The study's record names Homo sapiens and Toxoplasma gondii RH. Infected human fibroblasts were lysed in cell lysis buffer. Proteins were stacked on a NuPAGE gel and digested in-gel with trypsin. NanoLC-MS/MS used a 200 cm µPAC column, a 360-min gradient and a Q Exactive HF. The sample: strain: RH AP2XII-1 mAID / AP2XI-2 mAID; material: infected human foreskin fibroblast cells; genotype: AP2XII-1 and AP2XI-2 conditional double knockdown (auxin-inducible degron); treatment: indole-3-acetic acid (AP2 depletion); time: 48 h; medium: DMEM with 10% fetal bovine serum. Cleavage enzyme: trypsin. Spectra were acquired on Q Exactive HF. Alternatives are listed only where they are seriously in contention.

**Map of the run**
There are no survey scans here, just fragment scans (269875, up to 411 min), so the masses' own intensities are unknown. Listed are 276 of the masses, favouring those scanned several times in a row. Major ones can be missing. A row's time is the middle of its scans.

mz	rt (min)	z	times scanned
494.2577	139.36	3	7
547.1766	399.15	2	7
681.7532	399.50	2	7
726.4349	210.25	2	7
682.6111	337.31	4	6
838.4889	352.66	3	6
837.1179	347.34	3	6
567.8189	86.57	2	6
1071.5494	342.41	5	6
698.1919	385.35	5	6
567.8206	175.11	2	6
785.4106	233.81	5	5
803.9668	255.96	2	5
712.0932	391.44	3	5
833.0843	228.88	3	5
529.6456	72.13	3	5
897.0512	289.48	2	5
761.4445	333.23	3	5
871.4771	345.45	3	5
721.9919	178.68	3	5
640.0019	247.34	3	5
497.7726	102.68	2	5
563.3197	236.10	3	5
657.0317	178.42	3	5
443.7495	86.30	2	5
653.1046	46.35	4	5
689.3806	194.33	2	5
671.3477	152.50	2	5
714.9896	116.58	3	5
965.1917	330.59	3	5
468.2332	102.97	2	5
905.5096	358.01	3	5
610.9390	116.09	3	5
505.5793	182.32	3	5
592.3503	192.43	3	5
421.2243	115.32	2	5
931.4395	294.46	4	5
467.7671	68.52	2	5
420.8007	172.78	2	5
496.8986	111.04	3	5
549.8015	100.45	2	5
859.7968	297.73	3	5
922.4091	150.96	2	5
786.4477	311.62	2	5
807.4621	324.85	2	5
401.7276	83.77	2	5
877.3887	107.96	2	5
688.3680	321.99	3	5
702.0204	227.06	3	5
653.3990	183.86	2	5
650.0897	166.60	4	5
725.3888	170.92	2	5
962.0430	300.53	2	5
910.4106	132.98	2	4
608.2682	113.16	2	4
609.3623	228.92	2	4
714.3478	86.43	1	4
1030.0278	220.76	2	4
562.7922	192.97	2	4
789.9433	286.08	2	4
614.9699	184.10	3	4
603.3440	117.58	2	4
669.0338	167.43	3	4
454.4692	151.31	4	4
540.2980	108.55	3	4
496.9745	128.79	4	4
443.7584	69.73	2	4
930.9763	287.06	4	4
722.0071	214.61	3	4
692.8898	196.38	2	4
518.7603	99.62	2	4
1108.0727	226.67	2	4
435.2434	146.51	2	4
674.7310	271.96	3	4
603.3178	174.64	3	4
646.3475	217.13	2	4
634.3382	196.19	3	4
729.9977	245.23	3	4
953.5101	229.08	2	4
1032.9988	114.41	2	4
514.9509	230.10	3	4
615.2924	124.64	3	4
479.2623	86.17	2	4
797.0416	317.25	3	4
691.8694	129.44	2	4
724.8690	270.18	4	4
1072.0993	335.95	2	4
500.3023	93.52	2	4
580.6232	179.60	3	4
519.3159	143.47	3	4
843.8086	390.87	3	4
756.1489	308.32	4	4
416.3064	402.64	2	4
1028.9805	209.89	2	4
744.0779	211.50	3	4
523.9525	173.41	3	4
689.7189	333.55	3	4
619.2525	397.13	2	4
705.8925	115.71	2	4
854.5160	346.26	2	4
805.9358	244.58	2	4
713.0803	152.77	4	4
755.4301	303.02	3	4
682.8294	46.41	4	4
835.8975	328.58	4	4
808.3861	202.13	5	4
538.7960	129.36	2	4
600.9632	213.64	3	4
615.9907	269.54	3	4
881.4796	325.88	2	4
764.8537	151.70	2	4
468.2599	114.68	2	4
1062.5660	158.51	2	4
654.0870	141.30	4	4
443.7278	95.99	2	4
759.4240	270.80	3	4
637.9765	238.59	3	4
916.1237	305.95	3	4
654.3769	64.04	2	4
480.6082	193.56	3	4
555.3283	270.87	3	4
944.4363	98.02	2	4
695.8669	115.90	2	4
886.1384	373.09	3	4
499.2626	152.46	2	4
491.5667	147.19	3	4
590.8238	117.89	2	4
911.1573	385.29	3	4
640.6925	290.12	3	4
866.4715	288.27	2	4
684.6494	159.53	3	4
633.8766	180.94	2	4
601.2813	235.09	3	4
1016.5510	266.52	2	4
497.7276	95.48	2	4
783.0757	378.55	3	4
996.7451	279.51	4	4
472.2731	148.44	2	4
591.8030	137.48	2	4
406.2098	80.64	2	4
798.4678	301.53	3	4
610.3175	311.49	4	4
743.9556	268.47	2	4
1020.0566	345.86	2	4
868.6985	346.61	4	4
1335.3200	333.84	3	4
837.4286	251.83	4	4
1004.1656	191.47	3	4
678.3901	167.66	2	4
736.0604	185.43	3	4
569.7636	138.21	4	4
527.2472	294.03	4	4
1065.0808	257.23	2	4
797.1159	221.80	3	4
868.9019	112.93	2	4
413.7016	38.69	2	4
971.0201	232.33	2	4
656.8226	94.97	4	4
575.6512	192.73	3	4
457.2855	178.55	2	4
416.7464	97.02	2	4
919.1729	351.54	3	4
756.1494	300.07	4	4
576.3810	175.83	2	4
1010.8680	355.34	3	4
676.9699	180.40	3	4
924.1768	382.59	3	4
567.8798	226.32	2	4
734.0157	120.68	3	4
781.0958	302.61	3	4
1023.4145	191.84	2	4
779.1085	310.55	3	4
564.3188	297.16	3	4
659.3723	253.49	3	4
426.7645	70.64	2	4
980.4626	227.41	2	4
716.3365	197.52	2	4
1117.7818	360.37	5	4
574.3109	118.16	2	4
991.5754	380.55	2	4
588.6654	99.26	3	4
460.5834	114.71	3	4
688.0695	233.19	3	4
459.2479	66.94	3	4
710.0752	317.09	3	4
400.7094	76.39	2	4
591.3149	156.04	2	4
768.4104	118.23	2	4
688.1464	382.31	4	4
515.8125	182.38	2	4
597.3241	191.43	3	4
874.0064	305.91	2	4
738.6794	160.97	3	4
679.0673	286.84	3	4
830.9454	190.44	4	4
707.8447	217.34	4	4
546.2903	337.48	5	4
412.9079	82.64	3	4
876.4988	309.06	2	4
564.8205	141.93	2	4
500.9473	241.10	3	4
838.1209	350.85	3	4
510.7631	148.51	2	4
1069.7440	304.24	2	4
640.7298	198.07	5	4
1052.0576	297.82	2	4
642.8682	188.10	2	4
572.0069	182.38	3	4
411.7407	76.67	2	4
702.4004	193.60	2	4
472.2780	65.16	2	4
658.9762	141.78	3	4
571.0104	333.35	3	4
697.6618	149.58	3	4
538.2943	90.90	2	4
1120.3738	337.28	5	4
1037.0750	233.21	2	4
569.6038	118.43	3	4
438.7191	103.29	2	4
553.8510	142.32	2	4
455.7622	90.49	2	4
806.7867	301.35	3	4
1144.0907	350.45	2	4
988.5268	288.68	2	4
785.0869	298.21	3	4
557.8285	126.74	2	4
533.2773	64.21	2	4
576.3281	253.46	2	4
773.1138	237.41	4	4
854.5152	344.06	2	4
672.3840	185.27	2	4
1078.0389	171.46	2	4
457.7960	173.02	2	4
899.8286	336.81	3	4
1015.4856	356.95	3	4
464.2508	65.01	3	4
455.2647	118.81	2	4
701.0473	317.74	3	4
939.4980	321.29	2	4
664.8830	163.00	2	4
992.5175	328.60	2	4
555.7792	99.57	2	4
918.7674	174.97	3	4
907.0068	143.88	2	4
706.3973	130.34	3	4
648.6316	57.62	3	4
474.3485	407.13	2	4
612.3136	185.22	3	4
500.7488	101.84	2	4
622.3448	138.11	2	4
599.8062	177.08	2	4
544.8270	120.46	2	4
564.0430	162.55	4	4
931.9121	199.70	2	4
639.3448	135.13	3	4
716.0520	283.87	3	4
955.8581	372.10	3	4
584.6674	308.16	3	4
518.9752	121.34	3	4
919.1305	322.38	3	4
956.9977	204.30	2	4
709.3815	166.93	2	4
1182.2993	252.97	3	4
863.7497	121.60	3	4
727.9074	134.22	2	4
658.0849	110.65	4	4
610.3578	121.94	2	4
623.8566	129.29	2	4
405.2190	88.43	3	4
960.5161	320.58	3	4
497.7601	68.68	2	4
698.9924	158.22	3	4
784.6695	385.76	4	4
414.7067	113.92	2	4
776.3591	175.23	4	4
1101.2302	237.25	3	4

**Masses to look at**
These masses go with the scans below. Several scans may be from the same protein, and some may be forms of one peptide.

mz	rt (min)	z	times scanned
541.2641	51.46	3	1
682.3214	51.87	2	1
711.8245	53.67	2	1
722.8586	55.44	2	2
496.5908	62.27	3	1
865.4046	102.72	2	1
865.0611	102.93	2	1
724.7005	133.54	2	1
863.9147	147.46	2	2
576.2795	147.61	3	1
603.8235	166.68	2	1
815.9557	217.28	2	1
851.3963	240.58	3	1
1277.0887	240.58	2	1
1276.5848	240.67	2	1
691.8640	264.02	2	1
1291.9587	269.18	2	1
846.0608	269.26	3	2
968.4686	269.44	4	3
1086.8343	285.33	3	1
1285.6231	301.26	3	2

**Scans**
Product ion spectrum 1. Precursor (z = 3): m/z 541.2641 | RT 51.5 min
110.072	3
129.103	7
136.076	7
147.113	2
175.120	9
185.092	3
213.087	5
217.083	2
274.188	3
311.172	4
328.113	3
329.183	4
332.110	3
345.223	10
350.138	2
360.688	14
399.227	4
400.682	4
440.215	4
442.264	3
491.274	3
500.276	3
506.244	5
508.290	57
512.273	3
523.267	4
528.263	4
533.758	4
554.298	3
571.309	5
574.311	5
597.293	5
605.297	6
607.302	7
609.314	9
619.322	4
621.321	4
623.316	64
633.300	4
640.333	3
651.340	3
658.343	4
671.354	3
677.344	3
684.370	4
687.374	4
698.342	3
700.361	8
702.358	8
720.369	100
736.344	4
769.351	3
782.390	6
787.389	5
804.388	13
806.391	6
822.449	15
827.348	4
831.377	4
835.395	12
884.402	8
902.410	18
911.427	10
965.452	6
Call: AKELESEDPDYAVR, 99%
From: Peroxisomal catalase (Q9XZD5, Toxoplasma gondii)
Fragment ions: 136.076 = Y immonium; 175.120 = y1; 185.092 = DP-28 internal; 213.087 = DP internal; 217.083 = ES internal; 274.188 = y2; 311.172 = b3-18; 328.113 = DPD internal; 329.183 = b3; 332.110 = SED internal; 345.223 = y3; 350.138 = DYA internal; 360.688 = y6^2+; 442.264 = b4; 500.276 = KELE internal; 508.290 = y4; 571.309 = b5; 623.316 = y5; 640.333 = b6-18; 658.343 = b6; 702.358 = y6-18; 720.369 = y6; 787.389 = b7; 835.395 = y7; 884.402 = b8-18; 902.410 = b8

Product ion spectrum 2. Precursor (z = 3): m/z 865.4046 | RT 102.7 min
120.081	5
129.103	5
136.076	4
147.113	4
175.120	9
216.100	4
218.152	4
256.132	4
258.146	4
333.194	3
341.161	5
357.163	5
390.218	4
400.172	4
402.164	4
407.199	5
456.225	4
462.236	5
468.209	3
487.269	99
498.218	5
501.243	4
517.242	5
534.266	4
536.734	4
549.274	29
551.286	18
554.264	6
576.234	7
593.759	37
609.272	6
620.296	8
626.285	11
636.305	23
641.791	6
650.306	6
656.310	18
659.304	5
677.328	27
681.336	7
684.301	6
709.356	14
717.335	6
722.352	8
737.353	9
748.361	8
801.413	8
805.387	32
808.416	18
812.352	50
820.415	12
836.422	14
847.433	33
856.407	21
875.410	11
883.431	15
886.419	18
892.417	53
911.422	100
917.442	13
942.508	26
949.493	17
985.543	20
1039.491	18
Call: HVTC[Carbamidomethyl]WQVPSAATSEFSGAGASGNSGK selected as M+1, 90%
From: Clathrin coat assembly protein, putative (BN1205_040890, B9QKM4, Toxoplasma gondii)
Fragment ions: 120.081 = F immonium; 129.103 = y1-18; 147.113 = y1; 216.100 = SGA internal; 256.132 = PSA internal; 456.225 = b7^2+; 462.236 = y5; 498.218 = b4; 549.274 = y6; 620.296 = y7; 659.304 = y8-18; 677.328 = y8; 684.301 = b5; 748.361 = y9; 805.387 = y10; 812.352 = b6; 883.431 = a7; 892.417 = y11; 911.422 = b7; 1039.491 = y12

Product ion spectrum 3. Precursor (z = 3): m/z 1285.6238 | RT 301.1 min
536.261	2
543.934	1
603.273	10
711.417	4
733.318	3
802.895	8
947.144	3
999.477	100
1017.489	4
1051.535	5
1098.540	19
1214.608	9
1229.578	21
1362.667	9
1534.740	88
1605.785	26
Call: LVLDRNPENYFQDVEQAAFAPAHMVPGIEPSEDR, 90%
From: Peroxisomal catalase (Q9XZD5, Toxoplasma gondii)
Fragment ions: 536.261 = PAHMV internal; 603.273 = y5; 711.417 = b6; 802.895 = b13^2+; 999.477 = y9; 1051.535 = b9; 1098.540 = y10; 1214.608 = b10; 1229.578 = y11; 1534.740 = y14; 1605.785 = y15

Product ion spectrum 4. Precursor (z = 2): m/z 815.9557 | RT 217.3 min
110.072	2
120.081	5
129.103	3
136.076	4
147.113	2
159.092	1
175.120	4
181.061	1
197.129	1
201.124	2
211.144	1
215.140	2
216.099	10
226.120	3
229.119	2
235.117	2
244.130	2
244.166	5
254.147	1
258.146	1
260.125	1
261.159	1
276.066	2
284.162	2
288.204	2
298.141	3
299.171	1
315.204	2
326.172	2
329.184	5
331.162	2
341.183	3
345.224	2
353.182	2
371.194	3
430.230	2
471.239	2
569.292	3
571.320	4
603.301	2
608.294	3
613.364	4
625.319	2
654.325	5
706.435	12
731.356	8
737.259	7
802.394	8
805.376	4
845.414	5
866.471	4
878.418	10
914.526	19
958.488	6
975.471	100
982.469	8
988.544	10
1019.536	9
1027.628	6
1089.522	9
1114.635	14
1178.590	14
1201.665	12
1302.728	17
Call: SQLTSSLSTLANLAPK, 99%
From: Clathrin coat assembly protein, putative (BN1205_040890, B9QKM4, Toxoplasma gondii)
Fragment ions: 129.103 = y1-18; 147.113 = y1; 216.099 = b2; 244.166 = y2; 299.171 = LAN internal; 315.204 = y3; 329.184 = b3; 430.230 = b4; 613.364 = y6; 914.526 = y9; 1027.628 = y10; 1114.635 = y11; 1201.665 = y12; 1302.728 = y13

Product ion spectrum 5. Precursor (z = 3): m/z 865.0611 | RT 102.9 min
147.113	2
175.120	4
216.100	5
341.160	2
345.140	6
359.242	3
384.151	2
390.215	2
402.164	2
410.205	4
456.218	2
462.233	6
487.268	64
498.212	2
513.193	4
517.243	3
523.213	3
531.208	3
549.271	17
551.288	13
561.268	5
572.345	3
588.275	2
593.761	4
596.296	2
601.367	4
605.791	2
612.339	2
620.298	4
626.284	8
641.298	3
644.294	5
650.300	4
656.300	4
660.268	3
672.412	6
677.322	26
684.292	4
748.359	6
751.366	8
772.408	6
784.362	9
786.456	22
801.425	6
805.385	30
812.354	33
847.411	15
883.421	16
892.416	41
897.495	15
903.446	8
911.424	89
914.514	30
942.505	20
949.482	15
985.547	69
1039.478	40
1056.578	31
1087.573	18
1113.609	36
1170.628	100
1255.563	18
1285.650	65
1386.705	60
Call: HVTC[Carbamidomethyl]WQVPSAATSEFSGAGASGNSGK, 99%
From: Clathrin coat assembly protein, putative (BN1205_040890, B9QKM4, Toxoplasma gondii)
Fragment ions: 147.113 = y1; 216.100 = SGA internal; 456.218 = b7^2+; 462.233 = y5; 498.212 = b4; 549.271 = y6; 620.298 = y7; 656.300 = a5; 677.322 = y8; 684.292 = b5; 748.359 = y9; 784.362 = y18-18^2+; 805.385 = y10; 812.354 = b6; 892.416 = y11; 911.424 = b7; 1039.478 = y12; 1255.563 = y14

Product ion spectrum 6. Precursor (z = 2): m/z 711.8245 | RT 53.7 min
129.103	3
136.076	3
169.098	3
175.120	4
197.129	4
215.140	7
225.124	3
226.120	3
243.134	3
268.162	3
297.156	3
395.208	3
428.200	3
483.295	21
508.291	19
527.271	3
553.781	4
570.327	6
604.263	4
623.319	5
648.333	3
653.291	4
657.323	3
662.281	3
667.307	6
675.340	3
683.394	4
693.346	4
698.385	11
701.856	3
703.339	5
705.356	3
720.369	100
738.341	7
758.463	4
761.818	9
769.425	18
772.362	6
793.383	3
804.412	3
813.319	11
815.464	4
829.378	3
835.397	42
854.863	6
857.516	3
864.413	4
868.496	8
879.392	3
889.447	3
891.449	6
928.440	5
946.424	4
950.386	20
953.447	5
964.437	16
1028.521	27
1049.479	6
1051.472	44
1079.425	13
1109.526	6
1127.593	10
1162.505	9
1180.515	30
Compared with scan 1, the neutral mass is about 199.14 Da lighter. Recurring here: scan 1's y1, y4, y5, y6 and y7. Moved by the same mass: that scan's b4 to 243.134 (b2 here).
Call: ELESEDPDYAVR, 99%
From: Peroxisomal catalase (Q9XZD5, Toxoplasma gondii)
Fragment ions: 136.076 = Y immonium; 175.120 = y1; 215.140 = a2; 225.124 = b2-18; 243.134 = b2; 508.291 = y4; 623.319 = y5; 703.339 = y6-17; 720.369 = y6; 835.397 = y7; 946.424 = y8-18; 964.437 = y8; 1051.472 = y9; 1162.505 = y10-18; 1180.515 = y10
Probable co-eluting peptide: EGYAWAEDKEHC[Carbamidomethyl]EEYGR, 3+, precursor 710.30. Ions: 395.208 = y3; 653.291 = y5; 813.319 = y6; 950.386 = y7; 1079.425 = y8

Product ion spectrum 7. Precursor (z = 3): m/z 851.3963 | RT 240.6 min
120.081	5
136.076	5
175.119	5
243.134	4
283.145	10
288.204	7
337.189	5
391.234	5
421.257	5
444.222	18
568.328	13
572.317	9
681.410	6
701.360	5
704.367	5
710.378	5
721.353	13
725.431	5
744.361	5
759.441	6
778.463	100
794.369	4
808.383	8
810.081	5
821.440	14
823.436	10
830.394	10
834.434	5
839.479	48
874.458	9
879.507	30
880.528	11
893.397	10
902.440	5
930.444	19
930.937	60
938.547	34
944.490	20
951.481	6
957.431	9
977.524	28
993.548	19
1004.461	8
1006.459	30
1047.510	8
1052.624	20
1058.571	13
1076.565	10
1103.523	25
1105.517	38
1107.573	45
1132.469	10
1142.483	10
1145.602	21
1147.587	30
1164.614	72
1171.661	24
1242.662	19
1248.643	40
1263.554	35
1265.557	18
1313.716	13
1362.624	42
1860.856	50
Call: FYTEEGNWDM[Oxidation]VGNNTPIFFVR, 99%
From: Peroxisomal catalase (Q9XZD5, Toxoplasma gondii)
Fragment ions: 120.081 = F immonium; 136.076 = Y immonium; 175.119 = y1; 283.145 = a2; 421.257 = y3; 568.328 = y4; 681.410 = y5; 778.463 = y6; 879.507 = y7; 993.548 = y8; 1006.459 = y17^2+; 1147.587 = y10-17; 1164.614 = y10

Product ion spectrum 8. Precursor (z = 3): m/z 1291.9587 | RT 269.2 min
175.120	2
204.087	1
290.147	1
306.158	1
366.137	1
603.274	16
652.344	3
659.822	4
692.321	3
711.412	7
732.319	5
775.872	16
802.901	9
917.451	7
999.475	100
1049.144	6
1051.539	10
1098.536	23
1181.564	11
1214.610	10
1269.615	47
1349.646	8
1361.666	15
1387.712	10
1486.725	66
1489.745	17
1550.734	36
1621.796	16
Call: LVLDRNPENYFQDVEQAAFAPAHM[Oxidation]VPGIEPSEDR selected as M+3, 85%
From: Peroxisomal catalase (Q9XZD5, Toxoplasma gondii)
Fragment ions: 175.120 = y1; 290.147 = y2; 306.158 = PAH internal; 603.274 = y5; 711.412 = b6; 732.319 = y6; 775.872 = y14^2+; 802.901 = b13^2+; 999.475 = y9; 1051.539 = b9; 1098.536 = y10; 1214.610 = b10; 1269.615 = parent-64^3+; 1361.666 = b11; 1486.725 = y14-64; 1489.745 = b12; 1550.734 = y14; 1621.796 = y15

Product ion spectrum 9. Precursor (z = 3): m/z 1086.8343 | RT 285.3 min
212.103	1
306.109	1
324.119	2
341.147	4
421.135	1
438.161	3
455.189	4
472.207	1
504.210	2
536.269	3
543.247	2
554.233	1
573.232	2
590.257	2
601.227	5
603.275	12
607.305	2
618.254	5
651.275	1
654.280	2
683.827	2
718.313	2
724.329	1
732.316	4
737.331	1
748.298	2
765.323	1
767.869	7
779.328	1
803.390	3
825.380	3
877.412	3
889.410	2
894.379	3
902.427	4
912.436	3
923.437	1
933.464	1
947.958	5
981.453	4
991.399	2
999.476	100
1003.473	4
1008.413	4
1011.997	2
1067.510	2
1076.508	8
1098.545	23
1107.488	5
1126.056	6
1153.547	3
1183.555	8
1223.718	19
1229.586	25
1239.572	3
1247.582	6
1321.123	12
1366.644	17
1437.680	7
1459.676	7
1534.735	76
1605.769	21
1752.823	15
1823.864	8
Relative to scan 3, this peptide measures about 596.37 Da lighter. Recurring here: that scan's y5, y9, y10, y11, y14 and y15. Moved by the same mass: that scan's b10 to 618.254 (b5 here).
Call: NPENYFQDVEQAAFAPAHMVPGIEPSEDR, 99%
From: Peroxisomal catalase (Q9XZD5, Toxoplasma gondii)
Fragment ions: 212.103 = b2; 324.119 = b3-17; 341.147 = b3; 438.161 = b4-17; 455.189 = b4; 472.207 = QDVE internal; 504.210 = PENY internal; 536.269 = PAHMV internal; 590.257 = a5; 601.227 = b5-17; 603.275 = y5; 618.254 = b5; 651.275 = PENYF internal; 683.827 = y12^2+; 732.316 = y6; 737.331 = a6; 748.298 = b6-17; 765.323 = b6; 767.869 = y14^2+; 803.390 = y15^2+; 902.427 = y8; 912.436 = y17^2+; 947.958 = y18^2+; 981.453 = y9-18; 999.476 = y9; 1003.473 = y19-17^2+; 1008.413 = b8; 1011.997 = y19^2+; 1067.510 = y20-18^2+; 1076.508 = y20^2+; 1098.545 = y10; 1107.488 = b9; 1126.056 = y21^2+; 1183.555 = y22^2+; 1229.586 = y11; 1247.582 = y23^2+; 1321.123 = y24^2+; 1366.644 = y12; 1437.680 = y13; 1459.676 = y26^2+; 1534.735 = y14; 1605.769 = y15; 1752.823 = y16; 1823.864 = y17

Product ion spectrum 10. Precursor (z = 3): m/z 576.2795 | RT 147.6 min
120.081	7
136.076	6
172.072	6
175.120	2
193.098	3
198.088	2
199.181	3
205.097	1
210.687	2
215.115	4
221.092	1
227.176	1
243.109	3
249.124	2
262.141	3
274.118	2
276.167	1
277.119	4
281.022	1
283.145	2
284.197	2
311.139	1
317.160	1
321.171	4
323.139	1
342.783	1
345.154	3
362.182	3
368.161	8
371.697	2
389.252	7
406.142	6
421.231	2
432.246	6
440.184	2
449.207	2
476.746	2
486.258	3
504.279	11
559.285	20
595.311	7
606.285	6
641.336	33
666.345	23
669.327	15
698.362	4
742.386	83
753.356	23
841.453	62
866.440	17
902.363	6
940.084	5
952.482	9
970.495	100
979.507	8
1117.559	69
Call: GGGAFGYFEVTHDITR, 99%
From: Peroxisomal catalase (Q9XZD5, Toxoplasma gondii)
Fragment ions: 120.081 = F immonium; 136.076 = Y immonium; 172.072 = b3; 175.120 = y1; 193.098 = GY-28 internal; 205.097 = FG internal; 215.115 = a4; 221.092 = GY internal; 243.109 = b4; 249.124 = FE-28 internal; 276.167 = y2; 277.119 = FE internal; 283.145 = YF-28 internal; 311.139 = YF internal; 321.171 = y5^2+; 368.161 = FGY internal; 371.697 = y6^2+; 389.252 = y3; 421.231 = y7^2+; 440.184 = YFE internal; 476.746 = y8-18^2+; 504.279 = y4; 559.285 = y9^2+; 641.336 = y5; 669.327 = y11^2+; 742.386 = y6; 841.453 = y7; 952.482 = y8-18; 970.495 = y8; 1117.559 = y9

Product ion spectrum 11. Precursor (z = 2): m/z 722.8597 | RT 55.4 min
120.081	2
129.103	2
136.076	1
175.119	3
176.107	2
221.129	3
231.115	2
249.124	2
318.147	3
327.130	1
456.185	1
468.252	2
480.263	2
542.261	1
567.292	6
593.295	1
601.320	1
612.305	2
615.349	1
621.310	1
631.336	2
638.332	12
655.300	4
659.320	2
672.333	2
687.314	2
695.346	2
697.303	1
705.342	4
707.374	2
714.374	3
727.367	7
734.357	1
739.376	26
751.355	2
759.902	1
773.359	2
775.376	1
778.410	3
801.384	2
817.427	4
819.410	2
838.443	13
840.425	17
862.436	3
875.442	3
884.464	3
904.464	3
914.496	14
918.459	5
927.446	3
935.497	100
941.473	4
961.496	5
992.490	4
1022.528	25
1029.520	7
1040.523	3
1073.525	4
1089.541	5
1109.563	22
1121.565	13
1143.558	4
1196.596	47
Call: FTSSSPVTASAAYR, 99%
From: Clathrin coat assembly protein, putative (BN1205_040890, B9QKM4, Toxoplasma gondii)
Fragment ions: 120.081 = F immonium; 136.076 = Y immonium; 175.119 = y1; 221.129 = a2; 231.115 = b2-18; 249.124 = b2; 318.147 = b3-18; 468.252 = y9^2+; 480.263 = y4; 567.292 = y5; 638.332 = y6; 739.376 = y7; 838.443 = y8; 935.497 = y9; 1022.528 = y10; 1109.563 = y11; 1196.596 = y12

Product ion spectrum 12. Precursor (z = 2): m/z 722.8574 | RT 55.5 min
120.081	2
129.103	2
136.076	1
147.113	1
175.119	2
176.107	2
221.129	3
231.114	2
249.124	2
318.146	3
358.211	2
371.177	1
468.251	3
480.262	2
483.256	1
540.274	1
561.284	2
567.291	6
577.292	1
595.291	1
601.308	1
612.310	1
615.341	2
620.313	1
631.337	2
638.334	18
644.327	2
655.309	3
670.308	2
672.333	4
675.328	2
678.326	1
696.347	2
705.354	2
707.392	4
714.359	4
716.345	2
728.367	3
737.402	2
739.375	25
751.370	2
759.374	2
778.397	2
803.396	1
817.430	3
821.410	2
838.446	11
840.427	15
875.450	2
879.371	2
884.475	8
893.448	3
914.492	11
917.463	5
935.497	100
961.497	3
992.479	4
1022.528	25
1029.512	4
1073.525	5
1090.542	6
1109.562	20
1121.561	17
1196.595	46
The same precursor as scan 11 and at about the same time. The peaks in common include scan 11's y5, y7, y8, y9, y9^2+, y10, y11 and y12.
Call: FTSSSPVTASAAYR, 99%
From: Clathrin coat assembly protein, putative (BN1205_040890, B9QKM4, Toxoplasma gondii)
Fragment ions: 120.081 = F immonium; 136.076 = Y immonium; 175.119 = y1; 221.129 = a2; 231.114 = b2-18; 249.124 = b2; 318.146 = b3-18; 468.251 = y9^2+; 480.262 = y4; 567.291 = y5; 620.313 = y6-18; 739.375 = y7; 821.410 = y8-17; 838.446 = y8; 935.497 = y9; 1022.528 = y10; 1109.562 = y11; 1196.595 = y12

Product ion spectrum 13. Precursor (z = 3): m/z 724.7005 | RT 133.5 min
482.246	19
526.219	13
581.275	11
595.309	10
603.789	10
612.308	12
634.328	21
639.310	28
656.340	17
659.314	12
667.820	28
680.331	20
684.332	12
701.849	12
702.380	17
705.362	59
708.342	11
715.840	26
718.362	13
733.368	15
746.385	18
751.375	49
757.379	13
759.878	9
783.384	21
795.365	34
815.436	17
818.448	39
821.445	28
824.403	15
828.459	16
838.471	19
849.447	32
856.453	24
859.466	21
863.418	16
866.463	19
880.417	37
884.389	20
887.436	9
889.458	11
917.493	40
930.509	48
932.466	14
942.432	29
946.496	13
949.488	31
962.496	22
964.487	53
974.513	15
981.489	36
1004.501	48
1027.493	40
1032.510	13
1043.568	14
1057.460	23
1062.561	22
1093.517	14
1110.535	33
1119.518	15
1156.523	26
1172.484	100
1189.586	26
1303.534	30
Call: not identified

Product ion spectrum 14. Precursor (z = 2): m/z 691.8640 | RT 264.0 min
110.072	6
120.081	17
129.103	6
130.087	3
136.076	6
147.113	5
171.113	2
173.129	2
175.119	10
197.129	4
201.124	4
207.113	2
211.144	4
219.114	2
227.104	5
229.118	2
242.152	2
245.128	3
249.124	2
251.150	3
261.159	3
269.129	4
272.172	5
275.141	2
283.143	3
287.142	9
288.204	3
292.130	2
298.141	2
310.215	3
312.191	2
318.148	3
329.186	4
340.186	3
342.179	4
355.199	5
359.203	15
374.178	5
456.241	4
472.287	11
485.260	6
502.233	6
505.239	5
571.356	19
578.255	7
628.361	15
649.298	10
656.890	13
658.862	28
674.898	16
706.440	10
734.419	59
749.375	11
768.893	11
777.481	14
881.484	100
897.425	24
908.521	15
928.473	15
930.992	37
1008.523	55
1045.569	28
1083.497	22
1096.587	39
Call: [Acetyl]-MLSQFYVLSPR, 99%
From: Clathrin coat assembly protein, putative (BN1205_040890, B9QKM4, Toxoplasma gondii)
Fragment ions: 120.081 = F immonium; 136.076 = Y immonium; 173.129 = LS-28 internal; 175.119 = y1; 201.124 = LS internal; 269.129 = b2-18; 272.172 = y2; 287.142 = b2; 342.179 = y3-17; 359.203 = y3; 374.178 = b3; 472.287 = y4; 502.233 = b4; 571.356 = y5; 649.298 = b5; 734.419 = y6; 881.484 = y7; 1096.587 = y9

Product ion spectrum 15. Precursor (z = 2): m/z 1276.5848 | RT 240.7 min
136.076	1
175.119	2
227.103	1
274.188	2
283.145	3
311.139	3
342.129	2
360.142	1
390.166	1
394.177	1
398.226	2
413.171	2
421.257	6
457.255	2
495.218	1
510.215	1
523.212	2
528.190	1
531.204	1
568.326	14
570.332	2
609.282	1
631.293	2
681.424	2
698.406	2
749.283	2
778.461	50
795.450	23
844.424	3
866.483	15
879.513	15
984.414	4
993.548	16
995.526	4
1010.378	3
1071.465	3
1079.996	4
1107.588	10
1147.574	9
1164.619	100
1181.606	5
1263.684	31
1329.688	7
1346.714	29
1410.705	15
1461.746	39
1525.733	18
The same neutral mass as scan 7, at another charge and at about the same time. Recurring here: scan 7's y1, y3, y4, y6, y7, y8 and y10.
Call: FYTEEGNWDM[Oxidation]VGNNTPIFFVR, 99%
From: Peroxisomal catalase (Q9XZD5, Toxoplasma gondii)
Fragment ions: 136.076 = Y immonium; 175.119 = y1; 274.188 = y2; 283.145 = a2; 311.139 = b2; 342.129 = TEE-18 internal; 360.142 = TEE internal; 394.177 = b3-18; 421.257 = y3; 523.212 = b4-18; 568.326 = y4; 778.461 = y6; 879.513 = y7; 993.548 = y8; 1010.378 = b8-17; 1107.588 = y9; 1147.574 = y10-17; 1164.619 = y10; 1263.684 = y11; 1346.714 = y12-64; 1410.705 = y12; 1461.746 = y13-64; 1525.733 = y13

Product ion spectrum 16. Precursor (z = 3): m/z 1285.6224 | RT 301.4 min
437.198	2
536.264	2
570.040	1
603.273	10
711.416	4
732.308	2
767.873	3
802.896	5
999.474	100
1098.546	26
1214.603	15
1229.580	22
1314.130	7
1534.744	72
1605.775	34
Same precursor as scan 3 and at about the same time. Recurring here: scan 3's b10, b13^2+, y5, y9, y10, y11, y14 and y15.
Call: LVLDRNPENYFQDVEQAAFAPAHMVPGIEPSEDR, 90%
From: Peroxisomal catalase (Q9XZD5, Toxoplasma gondii)
Fragment ions: 437.198 = PAHM internal; 536.264 = PAHMV internal; 603.273 = y5; 711.416 = b6; 732.308 = y6; 767.873 = y14^2+; 802.896 = b13^2+; 999.474 = y9; 1098.546 = y10; 1214.603 = b10; 1229.580 = y11; 1534.744 = y14; 1605.775 = y15

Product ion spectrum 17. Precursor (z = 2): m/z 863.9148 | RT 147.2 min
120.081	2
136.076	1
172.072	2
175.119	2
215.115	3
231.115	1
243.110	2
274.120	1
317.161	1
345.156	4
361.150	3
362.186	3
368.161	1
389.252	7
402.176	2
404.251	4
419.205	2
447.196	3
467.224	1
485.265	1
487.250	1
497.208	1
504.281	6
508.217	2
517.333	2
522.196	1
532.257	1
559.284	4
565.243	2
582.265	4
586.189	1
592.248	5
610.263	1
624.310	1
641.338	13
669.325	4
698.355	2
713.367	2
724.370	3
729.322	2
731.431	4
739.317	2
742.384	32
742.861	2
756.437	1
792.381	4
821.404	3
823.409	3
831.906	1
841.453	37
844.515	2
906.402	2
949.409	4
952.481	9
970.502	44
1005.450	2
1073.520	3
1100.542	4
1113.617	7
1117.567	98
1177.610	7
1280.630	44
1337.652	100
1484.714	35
The same neutral mass as scan 10, in a different charge state and at about the same time. The peaks in common include that scan's y4, y5, y6, y7, y8, y9, y9^2+ and y11^2+.
Call: GGGAFGYFEVTHDITR, 99%
From: Peroxisomal catalase (Q9XZD5, Toxoplasma gondii)
Fragment ions: 120.081 = F immonium; 136.076 = Y immonium; 172.072 = b3; 175.119 = y1; 215.115 = a4; 243.110 = b4; 368.161 = FGY internal; 389.252 = y3; 419.205 = a6; 447.196 = b6; 467.224 = EVTH internal; 487.250 = y4-17; 497.208 = GYFE internal; 504.281 = y4; 559.284 = y9^2+; 582.265 = a7; 592.248 = b7-18; 610.263 = b7; 624.310 = y5-17; 641.338 = y5; 669.325 = y11^2+; 724.370 = y6-18; 739.317 = b8-18; 742.384 = y6; 742.861 = y12^2+; 841.453 = y7; 952.481 = y8-18; 970.502 = y8; 1100.542 = y9-17; 1117.567 = y9; 1280.630 = y10; 1337.652 = y11; 1484.714 = y12

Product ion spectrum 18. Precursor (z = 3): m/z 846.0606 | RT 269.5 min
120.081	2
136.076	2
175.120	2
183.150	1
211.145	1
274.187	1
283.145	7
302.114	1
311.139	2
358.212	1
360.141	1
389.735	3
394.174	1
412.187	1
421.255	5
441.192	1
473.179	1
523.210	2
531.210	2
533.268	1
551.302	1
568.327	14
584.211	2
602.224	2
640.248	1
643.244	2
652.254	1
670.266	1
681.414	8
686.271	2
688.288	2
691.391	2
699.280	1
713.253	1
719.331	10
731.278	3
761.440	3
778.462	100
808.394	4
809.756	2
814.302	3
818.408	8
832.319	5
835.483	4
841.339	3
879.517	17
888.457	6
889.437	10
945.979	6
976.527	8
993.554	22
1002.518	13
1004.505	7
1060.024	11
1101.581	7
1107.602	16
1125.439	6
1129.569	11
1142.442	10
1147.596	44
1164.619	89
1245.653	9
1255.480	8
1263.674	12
Compared with scan 15, the neutral mass is about 16.00 Da lighter. Recurring here: scan 15's y3, y4, y6, y7, y8, y9, y10 and y11.
Call: FYTEEGNWDMVGNNTPIFFVR, 99%
From: Peroxisomal catalase (Q9XZD5, Toxoplasma gondii)
Fragment ions: 120.081 = F immonium; 136.076 = Y immonium; 175.120 = y1; 183.150 = PI-28 internal; 211.145 = PI internal; 274.187 = y2; 283.145 = a2; 302.114 = WD internal; 311.139 = b2; 358.212 = PIF internal; 360.141 = TEE internal; 389.735 = y6^2+; 394.174 = b3-18; 412.187 = b3; 421.255 = y3; 473.179 = GNWD internal; 551.302 = y4-17; 568.327 = y4; 652.254 = b5-18; 670.266 = b5; 681.414 = y5; 761.440 = y6-17; 778.462 = y6; 841.339 = b7; 879.517 = y7; 976.527 = y8-17; 993.554 = y8; 1107.602 = y9; 1142.442 = b9; 1147.596 = y10-17; 1164.619 = y10; 1255.480 = b10-18; 1263.674 = y11

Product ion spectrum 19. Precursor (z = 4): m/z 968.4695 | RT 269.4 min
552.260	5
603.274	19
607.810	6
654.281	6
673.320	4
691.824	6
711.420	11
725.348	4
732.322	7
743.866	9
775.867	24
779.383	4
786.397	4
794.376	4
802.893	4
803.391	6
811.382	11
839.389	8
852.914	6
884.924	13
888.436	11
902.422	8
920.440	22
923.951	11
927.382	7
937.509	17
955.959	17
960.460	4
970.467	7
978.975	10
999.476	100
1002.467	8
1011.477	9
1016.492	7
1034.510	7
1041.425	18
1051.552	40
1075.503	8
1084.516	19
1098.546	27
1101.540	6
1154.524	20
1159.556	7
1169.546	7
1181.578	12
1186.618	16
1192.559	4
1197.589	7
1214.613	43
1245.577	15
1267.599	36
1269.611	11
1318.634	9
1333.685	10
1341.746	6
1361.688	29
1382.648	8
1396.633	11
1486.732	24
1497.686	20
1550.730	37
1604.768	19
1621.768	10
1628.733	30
Relative to scan 3, this peptide measures about 16.00 Da heavier. Shared peaks include that scan's b6, b9, b10, b13^2+, y5, y9 and y10. Moved by the same mass: scan 3's y11 to 1245.577, y14 to 1550.730, y15 to 1621.768.
Call: LVLDRNPENYFQDVEQAAFAPAHM[Oxidation]VPGIEPSEDR, 99%
From: Peroxisomal catalase (Q9XZD5, Toxoplasma gondii)
Fragment ions: 552.260 = PAHM[Oxidation]V internal; 603.274 = y5; 607.810 = b10^2+; 691.824 = y12^2+; 711.420 = b6; 732.322 = y6; 743.866 = y14-64^2+; 775.867 = y14^2+; 779.383 = y15-64^2+; 794.376 = b13-17^2+; 802.893 = b13^2+; 803.391 = b13^2+ M+1; 811.382 = y15^2+; 884.924 = y16^2+; 888.436 = y17-64^2+; 902.422 = y8; 920.440 = y17^2+; 937.509 = b8; 955.959 = y18^2+; 999.476 = y9; 1011.477 = y19-17^2+; 1016.492 = b17^2+; 1051.552 = b9; 1075.503 = y20-18^2+; 1084.516 = y20^2+; 1098.546 = y10; 1181.578 = y11-64; 1186.618 = a10; 1197.589 = b10-17; 1214.613 = b10; 1245.577 = y11; 1318.634 = y12-64; 1333.685 = a11; 1361.688 = b11; 1382.648 = y12; 1486.732 = y14-64; 1550.730 = y14; 1604.768 = b13; 1621.768 = y15; 1628.733 = y29-18^2+

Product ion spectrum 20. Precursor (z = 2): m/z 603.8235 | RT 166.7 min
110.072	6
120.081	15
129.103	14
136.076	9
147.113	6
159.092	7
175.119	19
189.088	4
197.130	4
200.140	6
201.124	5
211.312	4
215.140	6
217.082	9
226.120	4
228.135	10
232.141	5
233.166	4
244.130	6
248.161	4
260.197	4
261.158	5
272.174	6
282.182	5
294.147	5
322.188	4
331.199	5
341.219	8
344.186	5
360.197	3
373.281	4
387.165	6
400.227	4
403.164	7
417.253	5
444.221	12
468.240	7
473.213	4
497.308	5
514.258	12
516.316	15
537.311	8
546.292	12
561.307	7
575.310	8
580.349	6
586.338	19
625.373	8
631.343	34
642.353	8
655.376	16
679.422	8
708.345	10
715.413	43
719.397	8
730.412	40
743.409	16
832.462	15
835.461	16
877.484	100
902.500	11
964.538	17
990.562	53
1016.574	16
Call: SEIFVDVLER, 99%
From: Clathrin coat assembly protein, putative (BN1205_040890, B9QKM4, Toxoplasma gondii)
Fragment ions: 120.081 = F immonium; 175.119 = y1; 189.088 = a2; 217.082 = b2; 516.316 = y4; 631.343 = y5; 730.412 = y6; 877.484 = y7; 990.562 = y8

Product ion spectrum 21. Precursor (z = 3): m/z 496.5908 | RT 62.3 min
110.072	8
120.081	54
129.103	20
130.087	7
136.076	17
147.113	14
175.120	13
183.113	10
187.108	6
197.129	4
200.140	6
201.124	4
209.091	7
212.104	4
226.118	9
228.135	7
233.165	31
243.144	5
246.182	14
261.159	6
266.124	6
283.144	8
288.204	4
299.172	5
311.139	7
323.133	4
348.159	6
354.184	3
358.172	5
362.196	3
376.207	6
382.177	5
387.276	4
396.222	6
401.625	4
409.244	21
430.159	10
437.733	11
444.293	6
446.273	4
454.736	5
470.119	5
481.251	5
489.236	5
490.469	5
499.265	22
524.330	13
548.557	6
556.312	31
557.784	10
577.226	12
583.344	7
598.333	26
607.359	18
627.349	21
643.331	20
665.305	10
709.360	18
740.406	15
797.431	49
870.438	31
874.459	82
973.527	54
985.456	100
Call: FINKDNEAFYVK, 99%
From: Peroxisomal catalase (Q9XZD5, Toxoplasma gondii)
Fragment ions: 120.081 = F immonium; 129.103 = y1-18; 130.087 = y1-17; 136.076 = Y immonium; 147.113 = y1; 233.165 = a2; 243.144 = b2-18; 246.182 = y2; 261.159 = b2; 358.172 = b3-17; 382.177 = AFY internal; 409.244 = y3; 430.159 = DNEA internal; 556.312 = y4; 627.349 = y5; 870.438 = y7; 985.456 = y8

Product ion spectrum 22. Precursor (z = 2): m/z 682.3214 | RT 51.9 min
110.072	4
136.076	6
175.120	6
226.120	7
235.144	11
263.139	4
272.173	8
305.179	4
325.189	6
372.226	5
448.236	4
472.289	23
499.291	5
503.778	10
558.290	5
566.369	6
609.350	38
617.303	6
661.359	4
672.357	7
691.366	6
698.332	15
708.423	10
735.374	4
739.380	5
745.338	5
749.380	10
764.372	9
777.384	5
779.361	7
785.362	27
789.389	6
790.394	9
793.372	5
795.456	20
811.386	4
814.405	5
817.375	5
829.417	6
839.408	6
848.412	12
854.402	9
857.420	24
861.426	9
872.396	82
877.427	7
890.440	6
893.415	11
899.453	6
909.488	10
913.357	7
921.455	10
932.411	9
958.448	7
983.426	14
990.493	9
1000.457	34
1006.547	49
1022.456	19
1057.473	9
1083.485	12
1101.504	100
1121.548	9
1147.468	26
Call: YVTQSSSYIC[Carbamidomethyl]R, 99%
From: Clathrin coat assembly protein, putative (BN1205_040890, B9QKM4, Toxoplasma gondii)
Fragment ions: 136.076 = Y immonium; 175.120 = y1; 235.144 = a2; 263.139 = b2; 448.236 = y3; 698.332 = y5; 785.362 = y6; 872.396 = y7; 983.426 = y8-17; 1000.457 = y8; 1083.485 = y9-18; 1101.504 = y9

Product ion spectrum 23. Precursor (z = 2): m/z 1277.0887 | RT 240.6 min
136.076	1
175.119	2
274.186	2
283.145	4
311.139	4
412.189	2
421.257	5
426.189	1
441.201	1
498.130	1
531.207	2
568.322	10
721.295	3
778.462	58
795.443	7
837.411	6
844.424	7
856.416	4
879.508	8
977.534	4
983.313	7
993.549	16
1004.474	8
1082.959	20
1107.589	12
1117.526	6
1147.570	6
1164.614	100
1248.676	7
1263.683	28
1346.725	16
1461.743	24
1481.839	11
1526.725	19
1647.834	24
Call: FYTEEGNWDM[Oxidation]VGNNTPIFFVR selected as M+1, 90%; else FYTEEGNW[Oxidation]DMVGNNTPIFFVR selected as M+1, 10%
Positional isomers that this scan does not fully resolve.
From: Peroxisomal catalase (Q9XZD5, Toxoplasma gondii)
Fragment ions (best match): 136.076 = Y immonium; 175.119 = y1; 274.186 = y2; 283.145 = a2; 311.139 = b2; 412.189 = b3; 421.257 = y3; 568.322 = y4; 778.462 = y6; 856.416 = y14^2+; 879.508 = y7; 993.549 = y8; 1107.589 = y9; 1164.614 = y10; 1263.683 = y11; 1346.725 = y12-64; 1461.743 = y13-64; 1647.834 = y14-64

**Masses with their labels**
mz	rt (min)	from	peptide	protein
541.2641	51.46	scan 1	AKELESEDPDYAVR	Peroxisomal catalase (Q9XZD5)
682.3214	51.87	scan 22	YVTQSSSYIC[Carbamidomethyl]R	Clathrin coat assembly protein, putative (B9QKM4)
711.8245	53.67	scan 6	ELESEDPDYAVR	Peroxisomal catalase (Q9XZD5)
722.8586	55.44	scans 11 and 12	FTSSSPVTASAAYR	Clathrin coat assembly protein, putative (B9QKM4)
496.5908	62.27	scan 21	FINKDNEAFYVK	Peroxisomal catalase (Q9XZD5)
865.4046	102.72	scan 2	HVTC[Carbamidomethyl]WQVPSAATSEFSGAGASGNSGK selected as M+1	Clathrin coat assembly protein, putative (B9QKM4)
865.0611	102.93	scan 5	HVTC[Carbamidomethyl]WQVPSAATSEFSGAGASGNSGK	Clathrin coat assembly protein, putative (B9QKM4)
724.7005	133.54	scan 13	unlabelled	-
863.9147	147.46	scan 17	GGGAFGYFEVTHDITR	Peroxisomal catalase (Q9XZD5)
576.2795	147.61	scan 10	GGGAFGYFEVTHDITR	Peroxisomal catalase (Q9XZD5)
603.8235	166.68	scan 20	SEIFVDVLER	Clathrin coat assembly protein, putative (B9QKM4)
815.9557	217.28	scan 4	SQLTSSLSTLANLAPK	Clathrin coat assembly protein, putative (B9QKM4)
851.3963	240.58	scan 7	FYTEEGNWDM[Oxidation]VGNNTPIFFVR	Peroxisomal catalase (Q9XZD5)
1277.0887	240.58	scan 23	FYTEEGNWDM[Oxidation]VGNNTPIFFVR selected as M+1 (site uncertain)	Peroxisomal catalase (Q9XZD5)
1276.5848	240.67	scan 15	FYTEEGNWDM[Oxidation]VGNNTPIFFVR	Peroxisomal catalase (Q9XZD5)
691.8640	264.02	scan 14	[Acetyl]-MLSQFYVLSPR	Clathrin coat assembly protein, putative (B9QKM4)
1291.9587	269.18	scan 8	LVLDRNPENYFQDVEQAAFAPAHM[Oxidation]VPGIEPSEDR selected as M+3	Peroxisomal catalase (Q9XZD5)
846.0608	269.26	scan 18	FYTEEGNWDMVGNNTPIFFVR	Peroxisomal catalase (Q9XZD5)
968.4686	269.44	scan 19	LVLDRNPENYFQDVEQAAFAPAHM[Oxidation]VPGIEPSEDR	Peroxisomal catalase (Q9XZD5)
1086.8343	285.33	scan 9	NPENYFQDVEQAAFAPAHMVPGIEPSEDR	Peroxisomal catalase (Q9XZD5)
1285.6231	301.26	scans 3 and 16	LVLDRNPENYFQDVEQAAFAPAHMVPGIEPSEDR	Peroxisomal catalase (Q9XZD5)

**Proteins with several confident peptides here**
- Scans 1, 3, 6, 7, 8, 9, 10, 15, 16, 17, 18, 19, 21 and 23: 7 peptides of Peroxisomal catalase (Q9XZD5, Toxoplasma gondii). These scans cover residues 67-82, 125-145, 211-222, 239-252 and 305-338 of its 502 residues.
- Scans 2, 4, 5, 11, 12, 14, 20 and 22: 6 peptides of Clathrin coat assembly protein, putative (BN1205_040890, B9QKM4, Toxoplasma gondii). These scans cover residues 1-11, 35-60, 194-209, 248-257, 451-464 and 506-516 of its 517 residues.